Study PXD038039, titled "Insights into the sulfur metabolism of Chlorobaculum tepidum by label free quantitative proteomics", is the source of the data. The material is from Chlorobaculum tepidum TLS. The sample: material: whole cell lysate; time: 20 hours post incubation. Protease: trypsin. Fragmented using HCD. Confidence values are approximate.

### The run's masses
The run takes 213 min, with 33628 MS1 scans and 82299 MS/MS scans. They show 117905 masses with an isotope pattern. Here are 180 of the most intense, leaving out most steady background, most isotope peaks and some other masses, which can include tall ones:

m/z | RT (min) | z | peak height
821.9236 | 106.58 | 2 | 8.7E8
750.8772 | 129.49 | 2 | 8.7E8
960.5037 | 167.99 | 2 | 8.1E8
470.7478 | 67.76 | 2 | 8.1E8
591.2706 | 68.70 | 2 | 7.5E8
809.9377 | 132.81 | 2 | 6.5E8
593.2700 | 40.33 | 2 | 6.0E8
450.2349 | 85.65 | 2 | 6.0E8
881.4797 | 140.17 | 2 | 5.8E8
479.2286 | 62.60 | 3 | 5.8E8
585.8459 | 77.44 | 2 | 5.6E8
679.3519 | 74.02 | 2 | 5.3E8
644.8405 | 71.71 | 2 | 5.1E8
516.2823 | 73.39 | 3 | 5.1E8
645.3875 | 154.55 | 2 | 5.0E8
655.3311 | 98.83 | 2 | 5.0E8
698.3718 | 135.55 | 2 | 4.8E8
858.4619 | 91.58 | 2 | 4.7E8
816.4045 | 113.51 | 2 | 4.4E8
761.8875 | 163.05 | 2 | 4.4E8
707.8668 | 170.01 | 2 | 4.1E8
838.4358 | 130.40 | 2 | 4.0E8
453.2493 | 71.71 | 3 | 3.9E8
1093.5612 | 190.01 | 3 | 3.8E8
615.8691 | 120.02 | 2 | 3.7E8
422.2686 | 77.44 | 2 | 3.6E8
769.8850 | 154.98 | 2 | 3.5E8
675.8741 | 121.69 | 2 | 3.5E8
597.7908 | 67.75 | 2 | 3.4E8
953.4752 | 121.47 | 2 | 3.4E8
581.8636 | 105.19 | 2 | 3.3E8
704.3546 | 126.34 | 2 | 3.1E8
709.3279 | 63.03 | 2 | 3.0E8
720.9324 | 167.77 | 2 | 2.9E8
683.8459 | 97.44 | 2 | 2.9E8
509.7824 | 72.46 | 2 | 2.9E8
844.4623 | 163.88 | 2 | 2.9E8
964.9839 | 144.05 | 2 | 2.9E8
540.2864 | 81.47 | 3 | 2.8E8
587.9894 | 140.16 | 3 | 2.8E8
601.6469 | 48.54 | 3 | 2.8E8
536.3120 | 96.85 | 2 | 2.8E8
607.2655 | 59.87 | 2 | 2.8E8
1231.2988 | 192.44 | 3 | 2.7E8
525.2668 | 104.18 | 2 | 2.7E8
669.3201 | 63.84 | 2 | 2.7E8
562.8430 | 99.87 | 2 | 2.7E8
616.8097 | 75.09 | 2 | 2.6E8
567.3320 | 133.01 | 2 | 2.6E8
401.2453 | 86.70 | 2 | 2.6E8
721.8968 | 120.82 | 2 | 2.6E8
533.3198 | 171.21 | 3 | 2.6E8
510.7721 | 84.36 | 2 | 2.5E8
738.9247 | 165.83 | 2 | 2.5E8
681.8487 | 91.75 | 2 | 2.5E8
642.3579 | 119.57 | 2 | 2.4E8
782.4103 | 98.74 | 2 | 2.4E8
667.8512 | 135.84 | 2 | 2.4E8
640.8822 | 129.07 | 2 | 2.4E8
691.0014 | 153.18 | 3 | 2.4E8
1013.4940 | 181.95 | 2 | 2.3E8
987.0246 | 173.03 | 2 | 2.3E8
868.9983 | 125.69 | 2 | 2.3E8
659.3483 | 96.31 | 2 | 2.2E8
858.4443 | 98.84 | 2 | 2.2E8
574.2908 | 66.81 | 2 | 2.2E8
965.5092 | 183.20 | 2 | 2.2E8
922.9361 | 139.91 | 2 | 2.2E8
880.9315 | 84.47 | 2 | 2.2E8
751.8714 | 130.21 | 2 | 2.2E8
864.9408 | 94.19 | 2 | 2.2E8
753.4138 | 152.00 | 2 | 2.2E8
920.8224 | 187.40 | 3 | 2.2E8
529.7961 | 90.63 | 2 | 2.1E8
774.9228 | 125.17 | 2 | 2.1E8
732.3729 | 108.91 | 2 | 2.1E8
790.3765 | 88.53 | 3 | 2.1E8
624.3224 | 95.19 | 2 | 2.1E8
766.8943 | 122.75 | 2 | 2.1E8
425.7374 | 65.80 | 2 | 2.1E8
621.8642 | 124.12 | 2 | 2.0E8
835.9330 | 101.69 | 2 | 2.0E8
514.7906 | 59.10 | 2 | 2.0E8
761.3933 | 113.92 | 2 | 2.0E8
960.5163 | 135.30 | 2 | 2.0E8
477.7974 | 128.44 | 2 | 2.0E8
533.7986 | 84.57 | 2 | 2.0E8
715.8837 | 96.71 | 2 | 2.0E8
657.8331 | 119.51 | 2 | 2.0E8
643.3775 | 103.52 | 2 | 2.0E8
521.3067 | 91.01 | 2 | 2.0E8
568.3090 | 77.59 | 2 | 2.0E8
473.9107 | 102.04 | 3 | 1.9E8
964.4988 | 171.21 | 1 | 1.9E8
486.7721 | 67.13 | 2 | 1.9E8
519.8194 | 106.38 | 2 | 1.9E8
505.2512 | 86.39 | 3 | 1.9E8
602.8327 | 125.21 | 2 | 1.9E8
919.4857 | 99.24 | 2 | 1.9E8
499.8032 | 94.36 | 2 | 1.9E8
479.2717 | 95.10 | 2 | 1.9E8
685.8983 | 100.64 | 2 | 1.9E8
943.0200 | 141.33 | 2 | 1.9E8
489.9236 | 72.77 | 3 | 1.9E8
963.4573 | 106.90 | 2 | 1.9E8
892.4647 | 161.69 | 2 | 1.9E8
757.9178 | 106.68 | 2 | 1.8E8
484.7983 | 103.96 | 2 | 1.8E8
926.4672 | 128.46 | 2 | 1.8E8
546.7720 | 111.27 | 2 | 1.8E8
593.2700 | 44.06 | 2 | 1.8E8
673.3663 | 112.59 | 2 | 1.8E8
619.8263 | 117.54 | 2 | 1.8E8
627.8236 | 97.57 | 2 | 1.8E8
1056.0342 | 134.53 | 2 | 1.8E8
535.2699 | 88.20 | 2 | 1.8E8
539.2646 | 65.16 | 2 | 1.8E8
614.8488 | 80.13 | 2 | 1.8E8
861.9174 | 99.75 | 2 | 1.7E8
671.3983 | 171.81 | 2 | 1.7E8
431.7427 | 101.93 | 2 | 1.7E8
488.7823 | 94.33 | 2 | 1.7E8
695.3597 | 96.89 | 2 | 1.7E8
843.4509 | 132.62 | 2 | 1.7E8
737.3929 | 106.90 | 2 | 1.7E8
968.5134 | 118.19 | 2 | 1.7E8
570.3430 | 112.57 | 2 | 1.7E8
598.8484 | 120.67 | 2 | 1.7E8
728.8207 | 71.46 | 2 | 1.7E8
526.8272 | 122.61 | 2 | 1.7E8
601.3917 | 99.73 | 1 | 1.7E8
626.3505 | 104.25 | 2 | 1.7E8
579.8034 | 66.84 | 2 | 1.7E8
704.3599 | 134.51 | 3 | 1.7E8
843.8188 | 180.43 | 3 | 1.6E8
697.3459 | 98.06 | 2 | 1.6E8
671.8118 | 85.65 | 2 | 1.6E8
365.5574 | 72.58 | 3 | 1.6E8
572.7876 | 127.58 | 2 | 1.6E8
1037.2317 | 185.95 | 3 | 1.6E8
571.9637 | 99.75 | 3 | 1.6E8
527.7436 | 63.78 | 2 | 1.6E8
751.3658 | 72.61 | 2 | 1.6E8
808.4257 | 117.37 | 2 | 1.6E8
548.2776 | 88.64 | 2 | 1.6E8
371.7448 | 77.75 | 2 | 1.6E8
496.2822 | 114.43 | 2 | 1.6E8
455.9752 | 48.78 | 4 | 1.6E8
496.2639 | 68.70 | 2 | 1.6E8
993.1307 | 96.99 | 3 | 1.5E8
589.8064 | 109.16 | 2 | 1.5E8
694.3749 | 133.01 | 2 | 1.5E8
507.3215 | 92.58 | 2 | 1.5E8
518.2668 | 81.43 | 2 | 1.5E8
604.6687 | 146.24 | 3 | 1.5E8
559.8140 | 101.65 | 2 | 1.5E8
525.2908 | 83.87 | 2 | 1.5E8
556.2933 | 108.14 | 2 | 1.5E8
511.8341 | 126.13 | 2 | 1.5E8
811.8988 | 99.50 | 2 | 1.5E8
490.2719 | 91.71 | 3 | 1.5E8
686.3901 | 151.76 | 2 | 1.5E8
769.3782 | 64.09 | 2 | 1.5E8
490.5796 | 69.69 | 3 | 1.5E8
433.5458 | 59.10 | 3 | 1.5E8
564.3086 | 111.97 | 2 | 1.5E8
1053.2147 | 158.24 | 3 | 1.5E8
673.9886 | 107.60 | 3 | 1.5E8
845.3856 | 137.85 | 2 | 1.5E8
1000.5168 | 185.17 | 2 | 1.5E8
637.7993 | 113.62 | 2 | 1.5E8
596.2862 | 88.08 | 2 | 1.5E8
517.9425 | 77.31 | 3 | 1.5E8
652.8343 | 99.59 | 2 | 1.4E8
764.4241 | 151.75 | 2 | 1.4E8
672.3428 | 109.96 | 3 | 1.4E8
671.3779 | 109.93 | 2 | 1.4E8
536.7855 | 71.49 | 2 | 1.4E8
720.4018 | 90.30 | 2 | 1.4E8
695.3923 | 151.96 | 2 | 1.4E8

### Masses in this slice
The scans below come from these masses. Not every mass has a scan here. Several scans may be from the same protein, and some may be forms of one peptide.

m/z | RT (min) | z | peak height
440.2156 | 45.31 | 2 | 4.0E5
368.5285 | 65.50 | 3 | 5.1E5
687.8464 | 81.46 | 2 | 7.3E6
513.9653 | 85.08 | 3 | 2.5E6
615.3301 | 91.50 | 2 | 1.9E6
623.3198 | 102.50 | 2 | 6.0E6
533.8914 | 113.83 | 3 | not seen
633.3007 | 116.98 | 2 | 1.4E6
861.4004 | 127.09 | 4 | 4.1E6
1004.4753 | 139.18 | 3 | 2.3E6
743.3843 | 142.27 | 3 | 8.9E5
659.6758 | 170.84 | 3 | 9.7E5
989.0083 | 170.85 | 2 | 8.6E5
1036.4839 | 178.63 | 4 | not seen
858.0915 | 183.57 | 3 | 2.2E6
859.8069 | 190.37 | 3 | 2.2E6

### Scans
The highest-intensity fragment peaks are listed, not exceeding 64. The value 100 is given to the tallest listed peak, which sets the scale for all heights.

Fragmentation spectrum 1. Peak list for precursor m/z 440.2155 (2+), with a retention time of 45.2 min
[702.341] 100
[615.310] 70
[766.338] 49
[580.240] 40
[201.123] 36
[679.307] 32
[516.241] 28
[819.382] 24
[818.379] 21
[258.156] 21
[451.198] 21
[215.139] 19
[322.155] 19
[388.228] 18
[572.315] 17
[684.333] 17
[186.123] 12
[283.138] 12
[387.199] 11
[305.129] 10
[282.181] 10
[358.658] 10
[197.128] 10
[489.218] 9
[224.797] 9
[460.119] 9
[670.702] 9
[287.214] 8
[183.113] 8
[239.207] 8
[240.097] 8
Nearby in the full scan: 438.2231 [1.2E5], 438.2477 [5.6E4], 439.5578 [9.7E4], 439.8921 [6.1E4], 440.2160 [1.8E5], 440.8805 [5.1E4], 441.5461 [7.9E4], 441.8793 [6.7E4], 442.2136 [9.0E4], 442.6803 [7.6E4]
Fragment annotation: 183.113 b2-18, 201.123 b2, 258.156 y2-64, 282.181 b3-18, 305.129 y2-17, 322.155 y2, 387.199 y3-64, 451.198 y3, 516.241 y4-64, 580.240 y4, 615.310 y5-64, 679.307 y5, 702.341 y6-64, 766.338 y6
Likeliest peptide: LSVEEM(ox)R
Est. probability: 99%
From: DNA mismatch repair protein MutL (mutL, Q8KAX3)

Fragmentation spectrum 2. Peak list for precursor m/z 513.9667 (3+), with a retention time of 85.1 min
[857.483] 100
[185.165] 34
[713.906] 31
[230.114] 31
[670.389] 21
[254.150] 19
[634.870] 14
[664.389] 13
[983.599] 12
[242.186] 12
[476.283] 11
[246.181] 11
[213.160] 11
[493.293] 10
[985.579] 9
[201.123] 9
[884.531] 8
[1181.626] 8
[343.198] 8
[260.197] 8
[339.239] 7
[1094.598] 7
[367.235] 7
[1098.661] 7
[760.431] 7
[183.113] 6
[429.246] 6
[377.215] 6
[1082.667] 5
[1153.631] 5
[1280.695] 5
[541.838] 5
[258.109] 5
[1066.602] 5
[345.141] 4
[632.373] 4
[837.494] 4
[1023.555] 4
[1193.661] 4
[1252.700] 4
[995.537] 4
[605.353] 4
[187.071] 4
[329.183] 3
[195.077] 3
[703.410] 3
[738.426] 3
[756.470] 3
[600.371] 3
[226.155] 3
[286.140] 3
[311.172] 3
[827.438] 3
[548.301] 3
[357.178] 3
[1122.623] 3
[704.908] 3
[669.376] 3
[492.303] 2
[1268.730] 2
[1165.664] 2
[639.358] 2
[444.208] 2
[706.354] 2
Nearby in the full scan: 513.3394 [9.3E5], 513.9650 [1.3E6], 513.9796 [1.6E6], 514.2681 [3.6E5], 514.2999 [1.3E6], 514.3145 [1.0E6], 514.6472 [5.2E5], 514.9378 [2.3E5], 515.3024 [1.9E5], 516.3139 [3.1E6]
Fragment annotation: 183.113 b2-18, 201.123 b2, 246.181 y2, 254.150 b3-18, 258.109 int(AGE), 286.140 int(GEV), 311.172 b4-18, 329.183 b4, 345.141 int(SAGE), 357.178 int(AGEV), 492.303 y9^2, 541.838 y10^2, 600.371 y6, 634.870 y12^2, 670.389 y13^2, 713.906 y14^2, 756.470 y7, 884.531 y8, 983.599 y9, 1082.667 y10, 1268.730 y12
Likeliest peptide: ISAGEVVQRPASVVK
Est. probability: 99%
From: DNA mismatch repair protein MutL (mutL, Q8KAX3)
Probably mixed in: IVTQLKPGAGVVTTR, charge 3, m/z 513.98; its peaks: 213.160 b2, 377.215 y3, 476.283 y4, 632.373 y6, 703.410 y7, 760.431 y8, 857.483 y9, 985.579 y10, 1098.661 y11

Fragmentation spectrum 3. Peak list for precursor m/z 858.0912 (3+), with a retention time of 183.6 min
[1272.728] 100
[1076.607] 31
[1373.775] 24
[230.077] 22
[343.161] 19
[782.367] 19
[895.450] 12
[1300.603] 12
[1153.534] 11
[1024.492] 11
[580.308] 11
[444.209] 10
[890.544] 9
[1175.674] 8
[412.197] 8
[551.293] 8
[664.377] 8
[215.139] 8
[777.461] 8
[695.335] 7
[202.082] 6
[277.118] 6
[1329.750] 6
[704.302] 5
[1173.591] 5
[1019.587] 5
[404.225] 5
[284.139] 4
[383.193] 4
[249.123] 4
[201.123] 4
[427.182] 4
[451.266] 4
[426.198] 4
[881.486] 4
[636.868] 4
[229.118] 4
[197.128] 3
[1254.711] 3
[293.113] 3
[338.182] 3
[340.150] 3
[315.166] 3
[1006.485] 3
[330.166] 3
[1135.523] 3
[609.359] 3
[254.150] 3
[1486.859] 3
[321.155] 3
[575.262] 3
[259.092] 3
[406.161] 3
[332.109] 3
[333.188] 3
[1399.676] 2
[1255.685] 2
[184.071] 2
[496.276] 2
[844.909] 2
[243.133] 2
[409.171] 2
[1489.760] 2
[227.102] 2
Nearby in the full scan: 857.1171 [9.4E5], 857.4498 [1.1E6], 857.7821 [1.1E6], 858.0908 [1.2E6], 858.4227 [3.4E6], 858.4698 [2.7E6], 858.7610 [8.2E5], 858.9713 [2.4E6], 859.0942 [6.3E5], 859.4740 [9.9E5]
Fragment annotation: 201.123 a2, 229.118 b2, 321.155 y2-17, 330.166 int(EIS), 332.109 int(SDE), 338.182 y2, 406.161 int(FEE), 412.197 int(PWQ), 451.266 y3, 575.262 int(PWQY), 580.308 y4, 695.335 y5, 704.302 int(PWQYE), 782.367 y6, 881.486 b7, 895.450 y7, 1006.485 y8-18, 1024.492 y8, 1135.523 y9-18, 1153.534 y9, 1173.591 b9, 1300.603 y10, 1399.676 y11
Likeliest peptide: IDLKPWQYEVFEEISDELYR
Est. probability: 99%
From: DNA mismatch repair protein MutL (mutL, Q8KAX3)

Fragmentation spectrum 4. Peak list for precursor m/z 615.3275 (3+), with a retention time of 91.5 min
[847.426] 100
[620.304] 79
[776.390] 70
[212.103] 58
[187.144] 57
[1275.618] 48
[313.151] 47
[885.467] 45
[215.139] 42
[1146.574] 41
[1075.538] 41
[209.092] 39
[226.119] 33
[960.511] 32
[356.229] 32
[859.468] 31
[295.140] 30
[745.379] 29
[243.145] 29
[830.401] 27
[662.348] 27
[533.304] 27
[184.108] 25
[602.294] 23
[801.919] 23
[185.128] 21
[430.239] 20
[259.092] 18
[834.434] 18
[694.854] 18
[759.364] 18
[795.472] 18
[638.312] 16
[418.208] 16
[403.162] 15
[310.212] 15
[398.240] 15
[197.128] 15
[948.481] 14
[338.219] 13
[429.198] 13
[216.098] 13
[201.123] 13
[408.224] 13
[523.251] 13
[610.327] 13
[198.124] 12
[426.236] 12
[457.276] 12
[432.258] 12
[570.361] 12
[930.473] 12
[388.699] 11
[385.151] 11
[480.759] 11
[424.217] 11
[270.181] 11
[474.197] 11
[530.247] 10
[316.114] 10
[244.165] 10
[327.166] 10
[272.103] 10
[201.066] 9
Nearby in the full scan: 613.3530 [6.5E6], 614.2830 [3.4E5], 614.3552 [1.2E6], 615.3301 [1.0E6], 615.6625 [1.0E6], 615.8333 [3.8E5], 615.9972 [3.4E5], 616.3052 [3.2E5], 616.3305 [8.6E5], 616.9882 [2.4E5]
Fragment annotation: none made
Likeliest peptide: no confident match
Part of the spectrum fits: NKLTIEADIANETKER, charge 3, m/z 615.66; its peaks: 243.145 b2, 356.229 b3, 432.258 y3, 457.276 b4, 533.304 y4, 570.361 b5, 662.348 y5, 776.390 y6, 847.426 y7, 885.467 b8, 960.511 y8, 1075.538 y9, 1146.574 y10, 1275.618 y11

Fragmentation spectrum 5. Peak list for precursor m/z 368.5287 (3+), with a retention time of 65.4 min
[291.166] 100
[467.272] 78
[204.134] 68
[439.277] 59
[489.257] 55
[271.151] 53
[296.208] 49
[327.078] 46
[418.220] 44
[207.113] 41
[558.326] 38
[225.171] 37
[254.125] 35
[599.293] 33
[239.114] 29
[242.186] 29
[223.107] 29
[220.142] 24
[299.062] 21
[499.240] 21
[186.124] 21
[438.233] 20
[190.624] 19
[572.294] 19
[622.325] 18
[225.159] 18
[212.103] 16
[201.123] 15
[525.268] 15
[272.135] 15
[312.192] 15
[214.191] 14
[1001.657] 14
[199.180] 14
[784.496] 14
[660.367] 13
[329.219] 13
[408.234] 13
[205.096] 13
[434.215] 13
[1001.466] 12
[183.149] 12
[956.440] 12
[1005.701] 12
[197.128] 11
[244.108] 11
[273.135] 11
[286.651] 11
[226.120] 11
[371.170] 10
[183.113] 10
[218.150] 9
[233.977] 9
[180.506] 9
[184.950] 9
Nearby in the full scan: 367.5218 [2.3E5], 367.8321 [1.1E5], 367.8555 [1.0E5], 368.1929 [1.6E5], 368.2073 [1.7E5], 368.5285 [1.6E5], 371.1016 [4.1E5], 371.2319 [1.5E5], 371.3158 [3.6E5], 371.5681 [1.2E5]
Fragment annotation: 186.124 y2-18, 204.134 y2, 214.191 a2, 225.159 b2-17, 242.186 b2, 291.166 y3, 312.192 b3-17, 329.219 b3, 438.233 y4, 525.268 y5
Likeliest peptide: KLSYSSFSGK
Est. probability: 99%
From: DNA mismatch repair protein MutL (mutL, Q8KAX3)

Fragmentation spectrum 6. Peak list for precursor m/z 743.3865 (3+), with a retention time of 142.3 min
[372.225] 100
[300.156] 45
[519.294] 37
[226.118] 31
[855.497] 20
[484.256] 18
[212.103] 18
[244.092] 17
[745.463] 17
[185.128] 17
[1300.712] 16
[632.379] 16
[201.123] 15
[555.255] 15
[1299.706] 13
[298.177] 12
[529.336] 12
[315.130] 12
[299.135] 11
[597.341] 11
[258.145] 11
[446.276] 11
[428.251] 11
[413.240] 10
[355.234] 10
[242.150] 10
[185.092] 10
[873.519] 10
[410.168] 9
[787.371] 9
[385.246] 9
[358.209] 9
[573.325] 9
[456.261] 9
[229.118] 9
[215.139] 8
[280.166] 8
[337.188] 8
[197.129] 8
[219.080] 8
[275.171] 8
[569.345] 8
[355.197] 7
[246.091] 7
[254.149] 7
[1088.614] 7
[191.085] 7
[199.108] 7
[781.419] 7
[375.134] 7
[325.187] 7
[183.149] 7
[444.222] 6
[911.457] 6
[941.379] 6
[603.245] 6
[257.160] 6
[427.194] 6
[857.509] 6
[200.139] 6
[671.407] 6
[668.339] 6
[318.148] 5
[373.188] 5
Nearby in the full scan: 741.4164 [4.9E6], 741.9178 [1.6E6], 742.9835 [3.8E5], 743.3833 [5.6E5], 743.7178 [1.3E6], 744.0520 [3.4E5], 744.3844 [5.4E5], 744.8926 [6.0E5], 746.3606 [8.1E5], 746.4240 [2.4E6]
Fragment annotation: 185.128 b2, 257.160 y2-18, 258.145 y2-17, 275.171 y2, 299.135 int(PNS), 300.156 b3, 315.130 int(NEA), 355.197 y3-17, 355.234 int(QLL), 372.225 y3, 373.188 int(FPQ), 375.134 int(MNE), 385.246 a4, 413.240 b4, 427.194 int(PNSQ), 519.294 y4, 555.255 int(PNSQQ), 632.379 y5, 668.339 int(PNSQQL), 745.463 y6, 787.371 b7, 873.519 y7, 1088.614 y9, 1299.706 y11, 1300.712 y11 13C
Likeliest peptide: AIDIMNEAAPNSQQLLFPQK
Est. probability: 99%
From: DNA mismatch repair protein MutL (mutL, Q8KAX3)

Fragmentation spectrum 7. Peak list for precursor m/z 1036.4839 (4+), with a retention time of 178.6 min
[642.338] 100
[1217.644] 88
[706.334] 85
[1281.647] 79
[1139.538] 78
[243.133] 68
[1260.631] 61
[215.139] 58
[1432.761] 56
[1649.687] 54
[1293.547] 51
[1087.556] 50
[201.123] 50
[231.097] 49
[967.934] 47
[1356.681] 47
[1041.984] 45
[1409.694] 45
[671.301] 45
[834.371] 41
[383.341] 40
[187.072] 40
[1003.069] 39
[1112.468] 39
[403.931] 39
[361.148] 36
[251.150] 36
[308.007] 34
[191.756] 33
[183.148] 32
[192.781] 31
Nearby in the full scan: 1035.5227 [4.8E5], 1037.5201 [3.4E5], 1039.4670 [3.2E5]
Fragment annotation: 201.123 b2, 243.133 b4^2, 642.338 y6-64, 706.334 y6, 834.371 b7, 1217.644 y12-64, 1281.647 y12, 1293.547 b12-18
Likeliest peptide: LSHFYGEGFGESLIEVTEENDYMTIGGYLGKPGMM(ox)VR
Est. probability: 30%
Close rivals: LSHFYGEGFGESLIEVTEENDYMTIGGYLGKPGM(ox)MVR (25%); something else (45%)
Same sequence; the site is what is uncertain.
From: DNA mismatch repair protein MutL (mutL, Q8KAX3), if the peptide is right

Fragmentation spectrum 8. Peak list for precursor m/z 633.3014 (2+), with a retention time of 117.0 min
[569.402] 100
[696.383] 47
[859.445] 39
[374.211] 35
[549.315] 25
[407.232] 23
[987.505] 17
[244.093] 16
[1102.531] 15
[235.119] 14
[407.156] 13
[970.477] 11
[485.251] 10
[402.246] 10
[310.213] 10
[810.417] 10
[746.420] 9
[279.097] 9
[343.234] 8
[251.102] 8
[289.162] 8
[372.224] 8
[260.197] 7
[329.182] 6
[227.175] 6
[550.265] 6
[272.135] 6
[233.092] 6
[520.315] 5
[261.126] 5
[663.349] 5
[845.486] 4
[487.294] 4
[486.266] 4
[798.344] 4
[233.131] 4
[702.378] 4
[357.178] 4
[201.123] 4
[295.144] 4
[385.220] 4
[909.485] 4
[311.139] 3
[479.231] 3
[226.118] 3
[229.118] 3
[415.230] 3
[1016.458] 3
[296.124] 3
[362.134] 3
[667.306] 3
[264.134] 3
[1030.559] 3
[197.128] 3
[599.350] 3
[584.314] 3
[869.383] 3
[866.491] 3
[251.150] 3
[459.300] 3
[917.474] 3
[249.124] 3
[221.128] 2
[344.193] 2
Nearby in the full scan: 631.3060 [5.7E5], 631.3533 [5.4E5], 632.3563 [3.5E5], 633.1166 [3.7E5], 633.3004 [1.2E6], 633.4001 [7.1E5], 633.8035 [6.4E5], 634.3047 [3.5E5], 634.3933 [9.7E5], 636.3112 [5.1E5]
Fragment annotation: 251.102 a2, 272.135 y2-17, 279.097 b2, 289.162 y2, 385.220 y3-17, 402.246 y3, 407.156 b3, 549.315 y4, 696.383 y5, 859.445 y6, 970.477 y7-17, 987.505 y7, 1102.531 y8
Likeliest peptide: YDQYFFINR
Est. probability: 99%
From: DNA mismatch repair protein MutL (mutL, Q8KAX3)
Probably mixed in: GADLVFIAAGM(ox)GK, charge 2, m/z 633.33; its peaks: 244.093 b3, 357.178 b4, 479.231 y5, 550.265 y6, 663.349 y7, 810.417 y8, 909.485 y9

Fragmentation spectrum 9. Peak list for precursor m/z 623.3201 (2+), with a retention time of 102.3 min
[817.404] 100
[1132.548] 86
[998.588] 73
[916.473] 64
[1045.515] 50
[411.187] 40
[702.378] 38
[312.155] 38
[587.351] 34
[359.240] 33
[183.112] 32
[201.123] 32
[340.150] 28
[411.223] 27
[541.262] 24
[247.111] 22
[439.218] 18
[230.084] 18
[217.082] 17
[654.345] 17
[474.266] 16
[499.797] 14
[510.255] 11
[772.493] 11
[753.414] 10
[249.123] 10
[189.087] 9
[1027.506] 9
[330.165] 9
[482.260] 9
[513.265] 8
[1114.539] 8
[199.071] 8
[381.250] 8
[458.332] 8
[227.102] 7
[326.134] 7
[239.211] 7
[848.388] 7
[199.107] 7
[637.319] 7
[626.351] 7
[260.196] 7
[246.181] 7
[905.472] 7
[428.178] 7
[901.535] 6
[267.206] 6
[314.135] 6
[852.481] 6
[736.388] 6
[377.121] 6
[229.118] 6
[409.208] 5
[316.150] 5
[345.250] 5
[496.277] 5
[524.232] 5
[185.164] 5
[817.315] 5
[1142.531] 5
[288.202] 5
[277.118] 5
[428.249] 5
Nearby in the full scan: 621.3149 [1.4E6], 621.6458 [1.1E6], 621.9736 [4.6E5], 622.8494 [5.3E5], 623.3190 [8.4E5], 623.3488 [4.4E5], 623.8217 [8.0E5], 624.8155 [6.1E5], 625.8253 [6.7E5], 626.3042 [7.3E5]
Fragment annotation: 183.112 b2-18, 189.087 int(SE-28), 199.071 int(SE-18), 201.123 b2, 217.082 int(SE), 229.118 int(EV), 288.202 y2, 312.155 b3-18, 316.150 int(SEV), 330.165 b3, 359.240 y3, 409.208 y7^2, 411.223 b4-18, 474.266 y4, 587.351 y5, 702.378 y6, 817.404 y7, 916.473 y8, 1027.506 y9-18, 1045.515 y9, 1114.539 y10-18, 1132.548 y10
Likeliest peptide: ISEVDDLDALR
Est. probability: 99%
From: DNA mismatch repair protein MutL (mutL, Q8KAX3)
Probably mixed in: VM(ox)PESNLIVVK, charge 2, m/z 622.85; its peaks: 246.181 y2, 247.111 b2, 345.250 y3, 458.332 y4, 772.493 y7, 901.535 y8, 998.588 y9

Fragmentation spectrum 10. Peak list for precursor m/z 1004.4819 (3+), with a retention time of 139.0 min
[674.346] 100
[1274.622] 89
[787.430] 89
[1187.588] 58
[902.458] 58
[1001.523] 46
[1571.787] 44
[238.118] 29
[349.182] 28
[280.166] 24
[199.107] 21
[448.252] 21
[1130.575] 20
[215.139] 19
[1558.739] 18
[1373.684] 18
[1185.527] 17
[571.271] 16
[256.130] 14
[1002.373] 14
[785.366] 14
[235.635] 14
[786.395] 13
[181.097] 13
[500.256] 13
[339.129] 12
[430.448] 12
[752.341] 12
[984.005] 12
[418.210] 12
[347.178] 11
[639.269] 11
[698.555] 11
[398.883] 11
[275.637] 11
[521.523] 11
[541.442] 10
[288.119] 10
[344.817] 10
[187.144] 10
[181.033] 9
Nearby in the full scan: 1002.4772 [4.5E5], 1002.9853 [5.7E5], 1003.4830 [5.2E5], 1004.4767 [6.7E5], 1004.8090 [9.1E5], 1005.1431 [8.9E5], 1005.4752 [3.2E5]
Fragment annotation: 181.097 int(PT-18), 199.107 int(PT), 238.118 int(APS-18), 256.130 int(APS), 288.119 b3, 349.182 y3, 448.252 y4, 571.271 int(PTVSGE), 674.346 y6, 786.395 y15^2, 787.430 y7, 902.458 y8, 1001.523 y9, 1130.575 y10, 1187.588 y11, 1274.622 y12, 1373.684 y13, 1571.787 y15
Likeliest peptide: TADFSSEASFAAPSAPTVSGEVDLPEVSSR
Est. probability: 90%
From: DNA mismatch repair protein MutL (mutL, Q8KAX3)

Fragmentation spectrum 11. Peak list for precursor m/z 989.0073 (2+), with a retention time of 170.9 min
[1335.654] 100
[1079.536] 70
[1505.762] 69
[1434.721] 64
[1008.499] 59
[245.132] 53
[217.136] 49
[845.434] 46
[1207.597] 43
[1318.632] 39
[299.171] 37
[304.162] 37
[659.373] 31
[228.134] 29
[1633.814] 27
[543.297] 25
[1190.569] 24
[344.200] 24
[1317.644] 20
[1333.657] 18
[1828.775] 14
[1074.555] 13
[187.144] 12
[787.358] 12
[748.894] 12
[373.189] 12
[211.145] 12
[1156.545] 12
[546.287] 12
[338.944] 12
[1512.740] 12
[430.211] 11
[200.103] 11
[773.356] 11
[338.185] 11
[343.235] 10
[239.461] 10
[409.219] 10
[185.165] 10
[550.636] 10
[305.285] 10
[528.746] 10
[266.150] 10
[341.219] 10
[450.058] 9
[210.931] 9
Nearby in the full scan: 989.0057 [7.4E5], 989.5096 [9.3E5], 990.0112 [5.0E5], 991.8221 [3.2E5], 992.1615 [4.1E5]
Fragment annotation: 200.103 int(QA), 217.136 a2, 228.134 int(VQ), 245.132 b2, 299.171 int(VQA), 304.162 y2, 341.219 int(LVQ), 344.200 b3, 543.297 b5, 546.287 y4, 659.373 y5, 845.434 y7, 1008.499 y8, 1079.536 y9, 1190.569 y10-17, 1207.597 y10, 1317.644 y11-18, 1318.632 b12, 1335.654 y11, 1434.721 y12, 1505.762 y13, 1633.814 y14
Likeliest peptide: MLVQAVQQAYGELLEER
Est. probability: 99%
From: DNA mismatch repair protein MutL (mutL, Q8KAX3)

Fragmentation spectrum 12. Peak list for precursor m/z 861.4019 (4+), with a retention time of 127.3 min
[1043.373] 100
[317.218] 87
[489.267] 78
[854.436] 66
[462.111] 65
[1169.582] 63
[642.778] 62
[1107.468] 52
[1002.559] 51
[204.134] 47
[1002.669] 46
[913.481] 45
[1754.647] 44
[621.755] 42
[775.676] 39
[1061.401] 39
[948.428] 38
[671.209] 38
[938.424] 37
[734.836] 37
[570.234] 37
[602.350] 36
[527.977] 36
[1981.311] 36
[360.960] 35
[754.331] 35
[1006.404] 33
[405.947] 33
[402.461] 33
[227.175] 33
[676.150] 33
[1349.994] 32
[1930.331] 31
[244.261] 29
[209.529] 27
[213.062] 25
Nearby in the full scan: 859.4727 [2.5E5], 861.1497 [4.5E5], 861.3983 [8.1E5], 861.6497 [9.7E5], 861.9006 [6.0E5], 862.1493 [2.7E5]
Fragment annotation: none made
Likeliest peptide: none found
Part of the spectrum fits: M(ox)IDHGENDDKIIAVAADDM(ox)SVSDIHDIGDLGK, charge 4, m/z 861.15; its peaks: 204.134 y2, 317.218 y3, 489.267 y5, 570.234 b5, 602.350 y6, 854.436 y8, 1043.373 b9, 1169.582 y11

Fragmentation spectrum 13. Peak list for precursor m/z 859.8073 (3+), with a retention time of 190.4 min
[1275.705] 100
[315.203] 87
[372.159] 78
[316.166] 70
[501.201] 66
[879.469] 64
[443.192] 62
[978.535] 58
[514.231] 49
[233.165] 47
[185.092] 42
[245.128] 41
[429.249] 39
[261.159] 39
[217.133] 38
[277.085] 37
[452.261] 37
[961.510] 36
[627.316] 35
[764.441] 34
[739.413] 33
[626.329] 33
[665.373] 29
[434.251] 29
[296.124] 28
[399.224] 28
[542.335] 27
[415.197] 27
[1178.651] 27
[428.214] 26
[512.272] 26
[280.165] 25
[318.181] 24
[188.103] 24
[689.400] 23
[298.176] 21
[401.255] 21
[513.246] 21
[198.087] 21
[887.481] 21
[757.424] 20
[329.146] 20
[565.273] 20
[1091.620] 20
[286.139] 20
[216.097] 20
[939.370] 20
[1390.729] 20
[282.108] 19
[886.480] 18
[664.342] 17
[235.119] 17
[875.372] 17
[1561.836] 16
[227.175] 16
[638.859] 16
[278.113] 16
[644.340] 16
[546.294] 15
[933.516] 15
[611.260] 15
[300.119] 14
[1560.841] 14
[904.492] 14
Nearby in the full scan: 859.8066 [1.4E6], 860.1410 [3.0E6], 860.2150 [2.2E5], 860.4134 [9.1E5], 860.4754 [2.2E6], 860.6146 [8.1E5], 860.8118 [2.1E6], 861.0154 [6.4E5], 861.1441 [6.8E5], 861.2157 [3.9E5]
Fragment annotation: 185.092 int(SP), 188.103 a2, 198.087 b2-18, 216.097 b2, 217.133 int(PF-28), 227.175 int(LL), 233.165 int(LF-28), 235.119 int(HP), 245.128 int(PF), 261.159 int(LF), 282.108 int(DPS-18), 286.139 int(GLD), 296.124 b3-17, 298.176 y3-17, 300.119 int(DPS), 315.203 y3, 316.166 int(PFA), 318.181 int(FLG), 329.146 int(DVN), 399.224 int(LGLD), 428.214 int(VDVN), 429.249 int(PFAL), 434.251 y4-18, 443.192 b4-17, 452.261 y4, 512.272 int(PSLVD), 513.246 b5-18, 514.231 b5-17, 542.335 int(PFALL), 626.329 b6-18, 627.316 b6-17, 644.340 b6, 665.373 y6, 689.400 int(PFALLF), 739.413 b7-18, 757.424 b7, 764.441 y7, 879.469 y8, 886.480 b8-18, 887.481 b8-18 13C, 904.492 b8, 961.510 y9-17, 978.535 y9, 1091.620 y10, 1178.651 y11, 1275.705 y12, 1390.729 y13, 1560.841 y15, 1561.836 y15 13C
Likeliest peptide: QSPFALLFLGLDPSLVDVNVHPAK
Est. probability: 99%
From: DNA mismatch repair protein MutL (mutL, Q8KAX3)

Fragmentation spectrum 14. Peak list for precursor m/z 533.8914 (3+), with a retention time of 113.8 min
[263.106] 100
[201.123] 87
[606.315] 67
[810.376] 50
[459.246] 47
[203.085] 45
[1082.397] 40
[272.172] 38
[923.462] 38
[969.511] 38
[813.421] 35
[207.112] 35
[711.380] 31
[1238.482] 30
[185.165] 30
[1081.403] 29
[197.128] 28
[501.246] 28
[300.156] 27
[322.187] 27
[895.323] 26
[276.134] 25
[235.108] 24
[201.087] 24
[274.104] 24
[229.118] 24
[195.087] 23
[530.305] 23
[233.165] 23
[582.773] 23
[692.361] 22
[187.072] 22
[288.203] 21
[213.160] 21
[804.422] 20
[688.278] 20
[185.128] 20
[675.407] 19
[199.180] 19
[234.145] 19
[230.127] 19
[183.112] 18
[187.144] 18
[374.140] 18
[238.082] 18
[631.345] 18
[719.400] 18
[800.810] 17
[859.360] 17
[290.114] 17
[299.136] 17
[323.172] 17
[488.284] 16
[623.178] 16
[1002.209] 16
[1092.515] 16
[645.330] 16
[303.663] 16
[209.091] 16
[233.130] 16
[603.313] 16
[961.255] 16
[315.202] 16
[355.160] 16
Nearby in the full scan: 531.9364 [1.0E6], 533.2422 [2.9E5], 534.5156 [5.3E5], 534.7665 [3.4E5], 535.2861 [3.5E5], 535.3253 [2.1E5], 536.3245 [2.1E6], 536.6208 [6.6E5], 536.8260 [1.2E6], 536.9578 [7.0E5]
Fragment annotation: 230.127 y3^2, 303.663 y4^2, 322.187 y2, 459.246 y3, 606.315 y4, 623.178 b5, 719.400 y5, 1092.515 y8
Likeliest peptide: M(ox)MNDDEELFHFR
Est. probability: 50%
Close rivals: MM(ox)NDDEELFHFR (40%)
Same sequence; the site is what is uncertain.
From: DNA mismatch repair protein MutL (mutL, Q8KAX3)

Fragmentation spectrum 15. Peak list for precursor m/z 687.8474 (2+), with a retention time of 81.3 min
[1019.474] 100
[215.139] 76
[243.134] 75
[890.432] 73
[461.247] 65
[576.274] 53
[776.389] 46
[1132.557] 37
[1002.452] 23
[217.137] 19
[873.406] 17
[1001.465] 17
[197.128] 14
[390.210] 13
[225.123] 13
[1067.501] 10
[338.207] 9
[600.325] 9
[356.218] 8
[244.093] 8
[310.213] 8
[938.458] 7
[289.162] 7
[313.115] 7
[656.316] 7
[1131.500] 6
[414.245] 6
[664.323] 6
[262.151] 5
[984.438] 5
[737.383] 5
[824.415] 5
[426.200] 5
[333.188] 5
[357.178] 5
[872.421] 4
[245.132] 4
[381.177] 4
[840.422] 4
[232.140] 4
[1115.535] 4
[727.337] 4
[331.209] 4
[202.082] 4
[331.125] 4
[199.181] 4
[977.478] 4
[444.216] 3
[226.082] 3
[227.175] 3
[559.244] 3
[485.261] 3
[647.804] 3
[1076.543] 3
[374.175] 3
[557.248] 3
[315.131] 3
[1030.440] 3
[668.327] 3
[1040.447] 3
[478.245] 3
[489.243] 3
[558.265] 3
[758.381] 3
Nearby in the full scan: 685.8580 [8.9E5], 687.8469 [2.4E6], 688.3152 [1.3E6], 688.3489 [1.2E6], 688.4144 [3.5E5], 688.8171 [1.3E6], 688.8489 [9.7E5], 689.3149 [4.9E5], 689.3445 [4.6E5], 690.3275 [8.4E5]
Fragment annotation: 199.181 int(LI-28), 202.082 int(NS), 215.139 a2, 225.123 b2-18, 226.082 int(EN-18), 227.175 int(LI), 243.134 b2, 244.093 int(EN), 262.151 y2, 313.115 int(ENS-18), 315.131 int(DAGA), 331.125 int(ENS), 333.188 y3, 338.207 b3-18, 356.218 b3, 357.178 int(IEN), 390.210 y4, 444.216 y5-17, 461.247 y5, 485.261 b4, 558.265 y6-18, 559.244 y6-17, 576.274 y6, 668.327 b6-18, 758.381 y8-18, 776.389 y8, 872.421 y9-18, 873.406 y9-17, 890.432 y9, 1001.465 y10-18, 1002.452 y10-17, 1019.474 y10, 1115.535 y11-17, 1132.557 y11
Likeliest peptide: ELIENSIDAGASR
Est. probability: 99%
From: DNA mismatch repair protein MutL (mutL, Q8KAX3)

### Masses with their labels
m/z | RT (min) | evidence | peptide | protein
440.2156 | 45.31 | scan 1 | LSVEEM(ox)R | mutL
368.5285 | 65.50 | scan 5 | KLSYSSFSGK | mutL
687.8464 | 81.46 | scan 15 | ELIENSIDAGASR | mutL
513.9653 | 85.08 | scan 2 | ISAGEVVQRPASVVK | mutL
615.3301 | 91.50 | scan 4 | unassigned | -
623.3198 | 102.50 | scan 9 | ISEVDDLDALR | mutL
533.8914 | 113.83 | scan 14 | M(ox)MNDDEELFHFR (site uncertain) | mutL
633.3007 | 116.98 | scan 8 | YDQYFFINR | mutL
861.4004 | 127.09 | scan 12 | unassigned | -
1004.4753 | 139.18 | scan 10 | TADFSSEASFAAPSAPTVSGEVDLPEVSSR | mutL
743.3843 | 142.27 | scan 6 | AIDIMNEAAPNSQQLLFPQK | mutL
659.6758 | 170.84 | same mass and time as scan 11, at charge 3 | MLVQAVQQAYGELLEER | mutL
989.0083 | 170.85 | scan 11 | MLVQAVQQAYGELLEER | mutL
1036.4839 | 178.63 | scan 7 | LSHFYGEGFGESLIEVTEENDYMTIGGYLGKPGMM(ox)VR (only a guess) | mutL, if the peptide is right
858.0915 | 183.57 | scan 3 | IDLKPWQYEVFEEISDELYR | mutL
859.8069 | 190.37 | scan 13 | QSPFALLFLGLDPSLVDVNVHPAK | mutL

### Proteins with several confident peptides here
- Scans 1, 2, 3, 5, 6, 8, 9, 10, 11, 13, 14 and 15: 12 peptides of DNA mismatch repair protein MutL (mutL, Q8KAX3). These scans cover residues 15-42, 81-91, 189-200, 247-255, 262-302, 327-366, 473-512 and 581-587 of its 624 residues. Scan 7 may belong here too.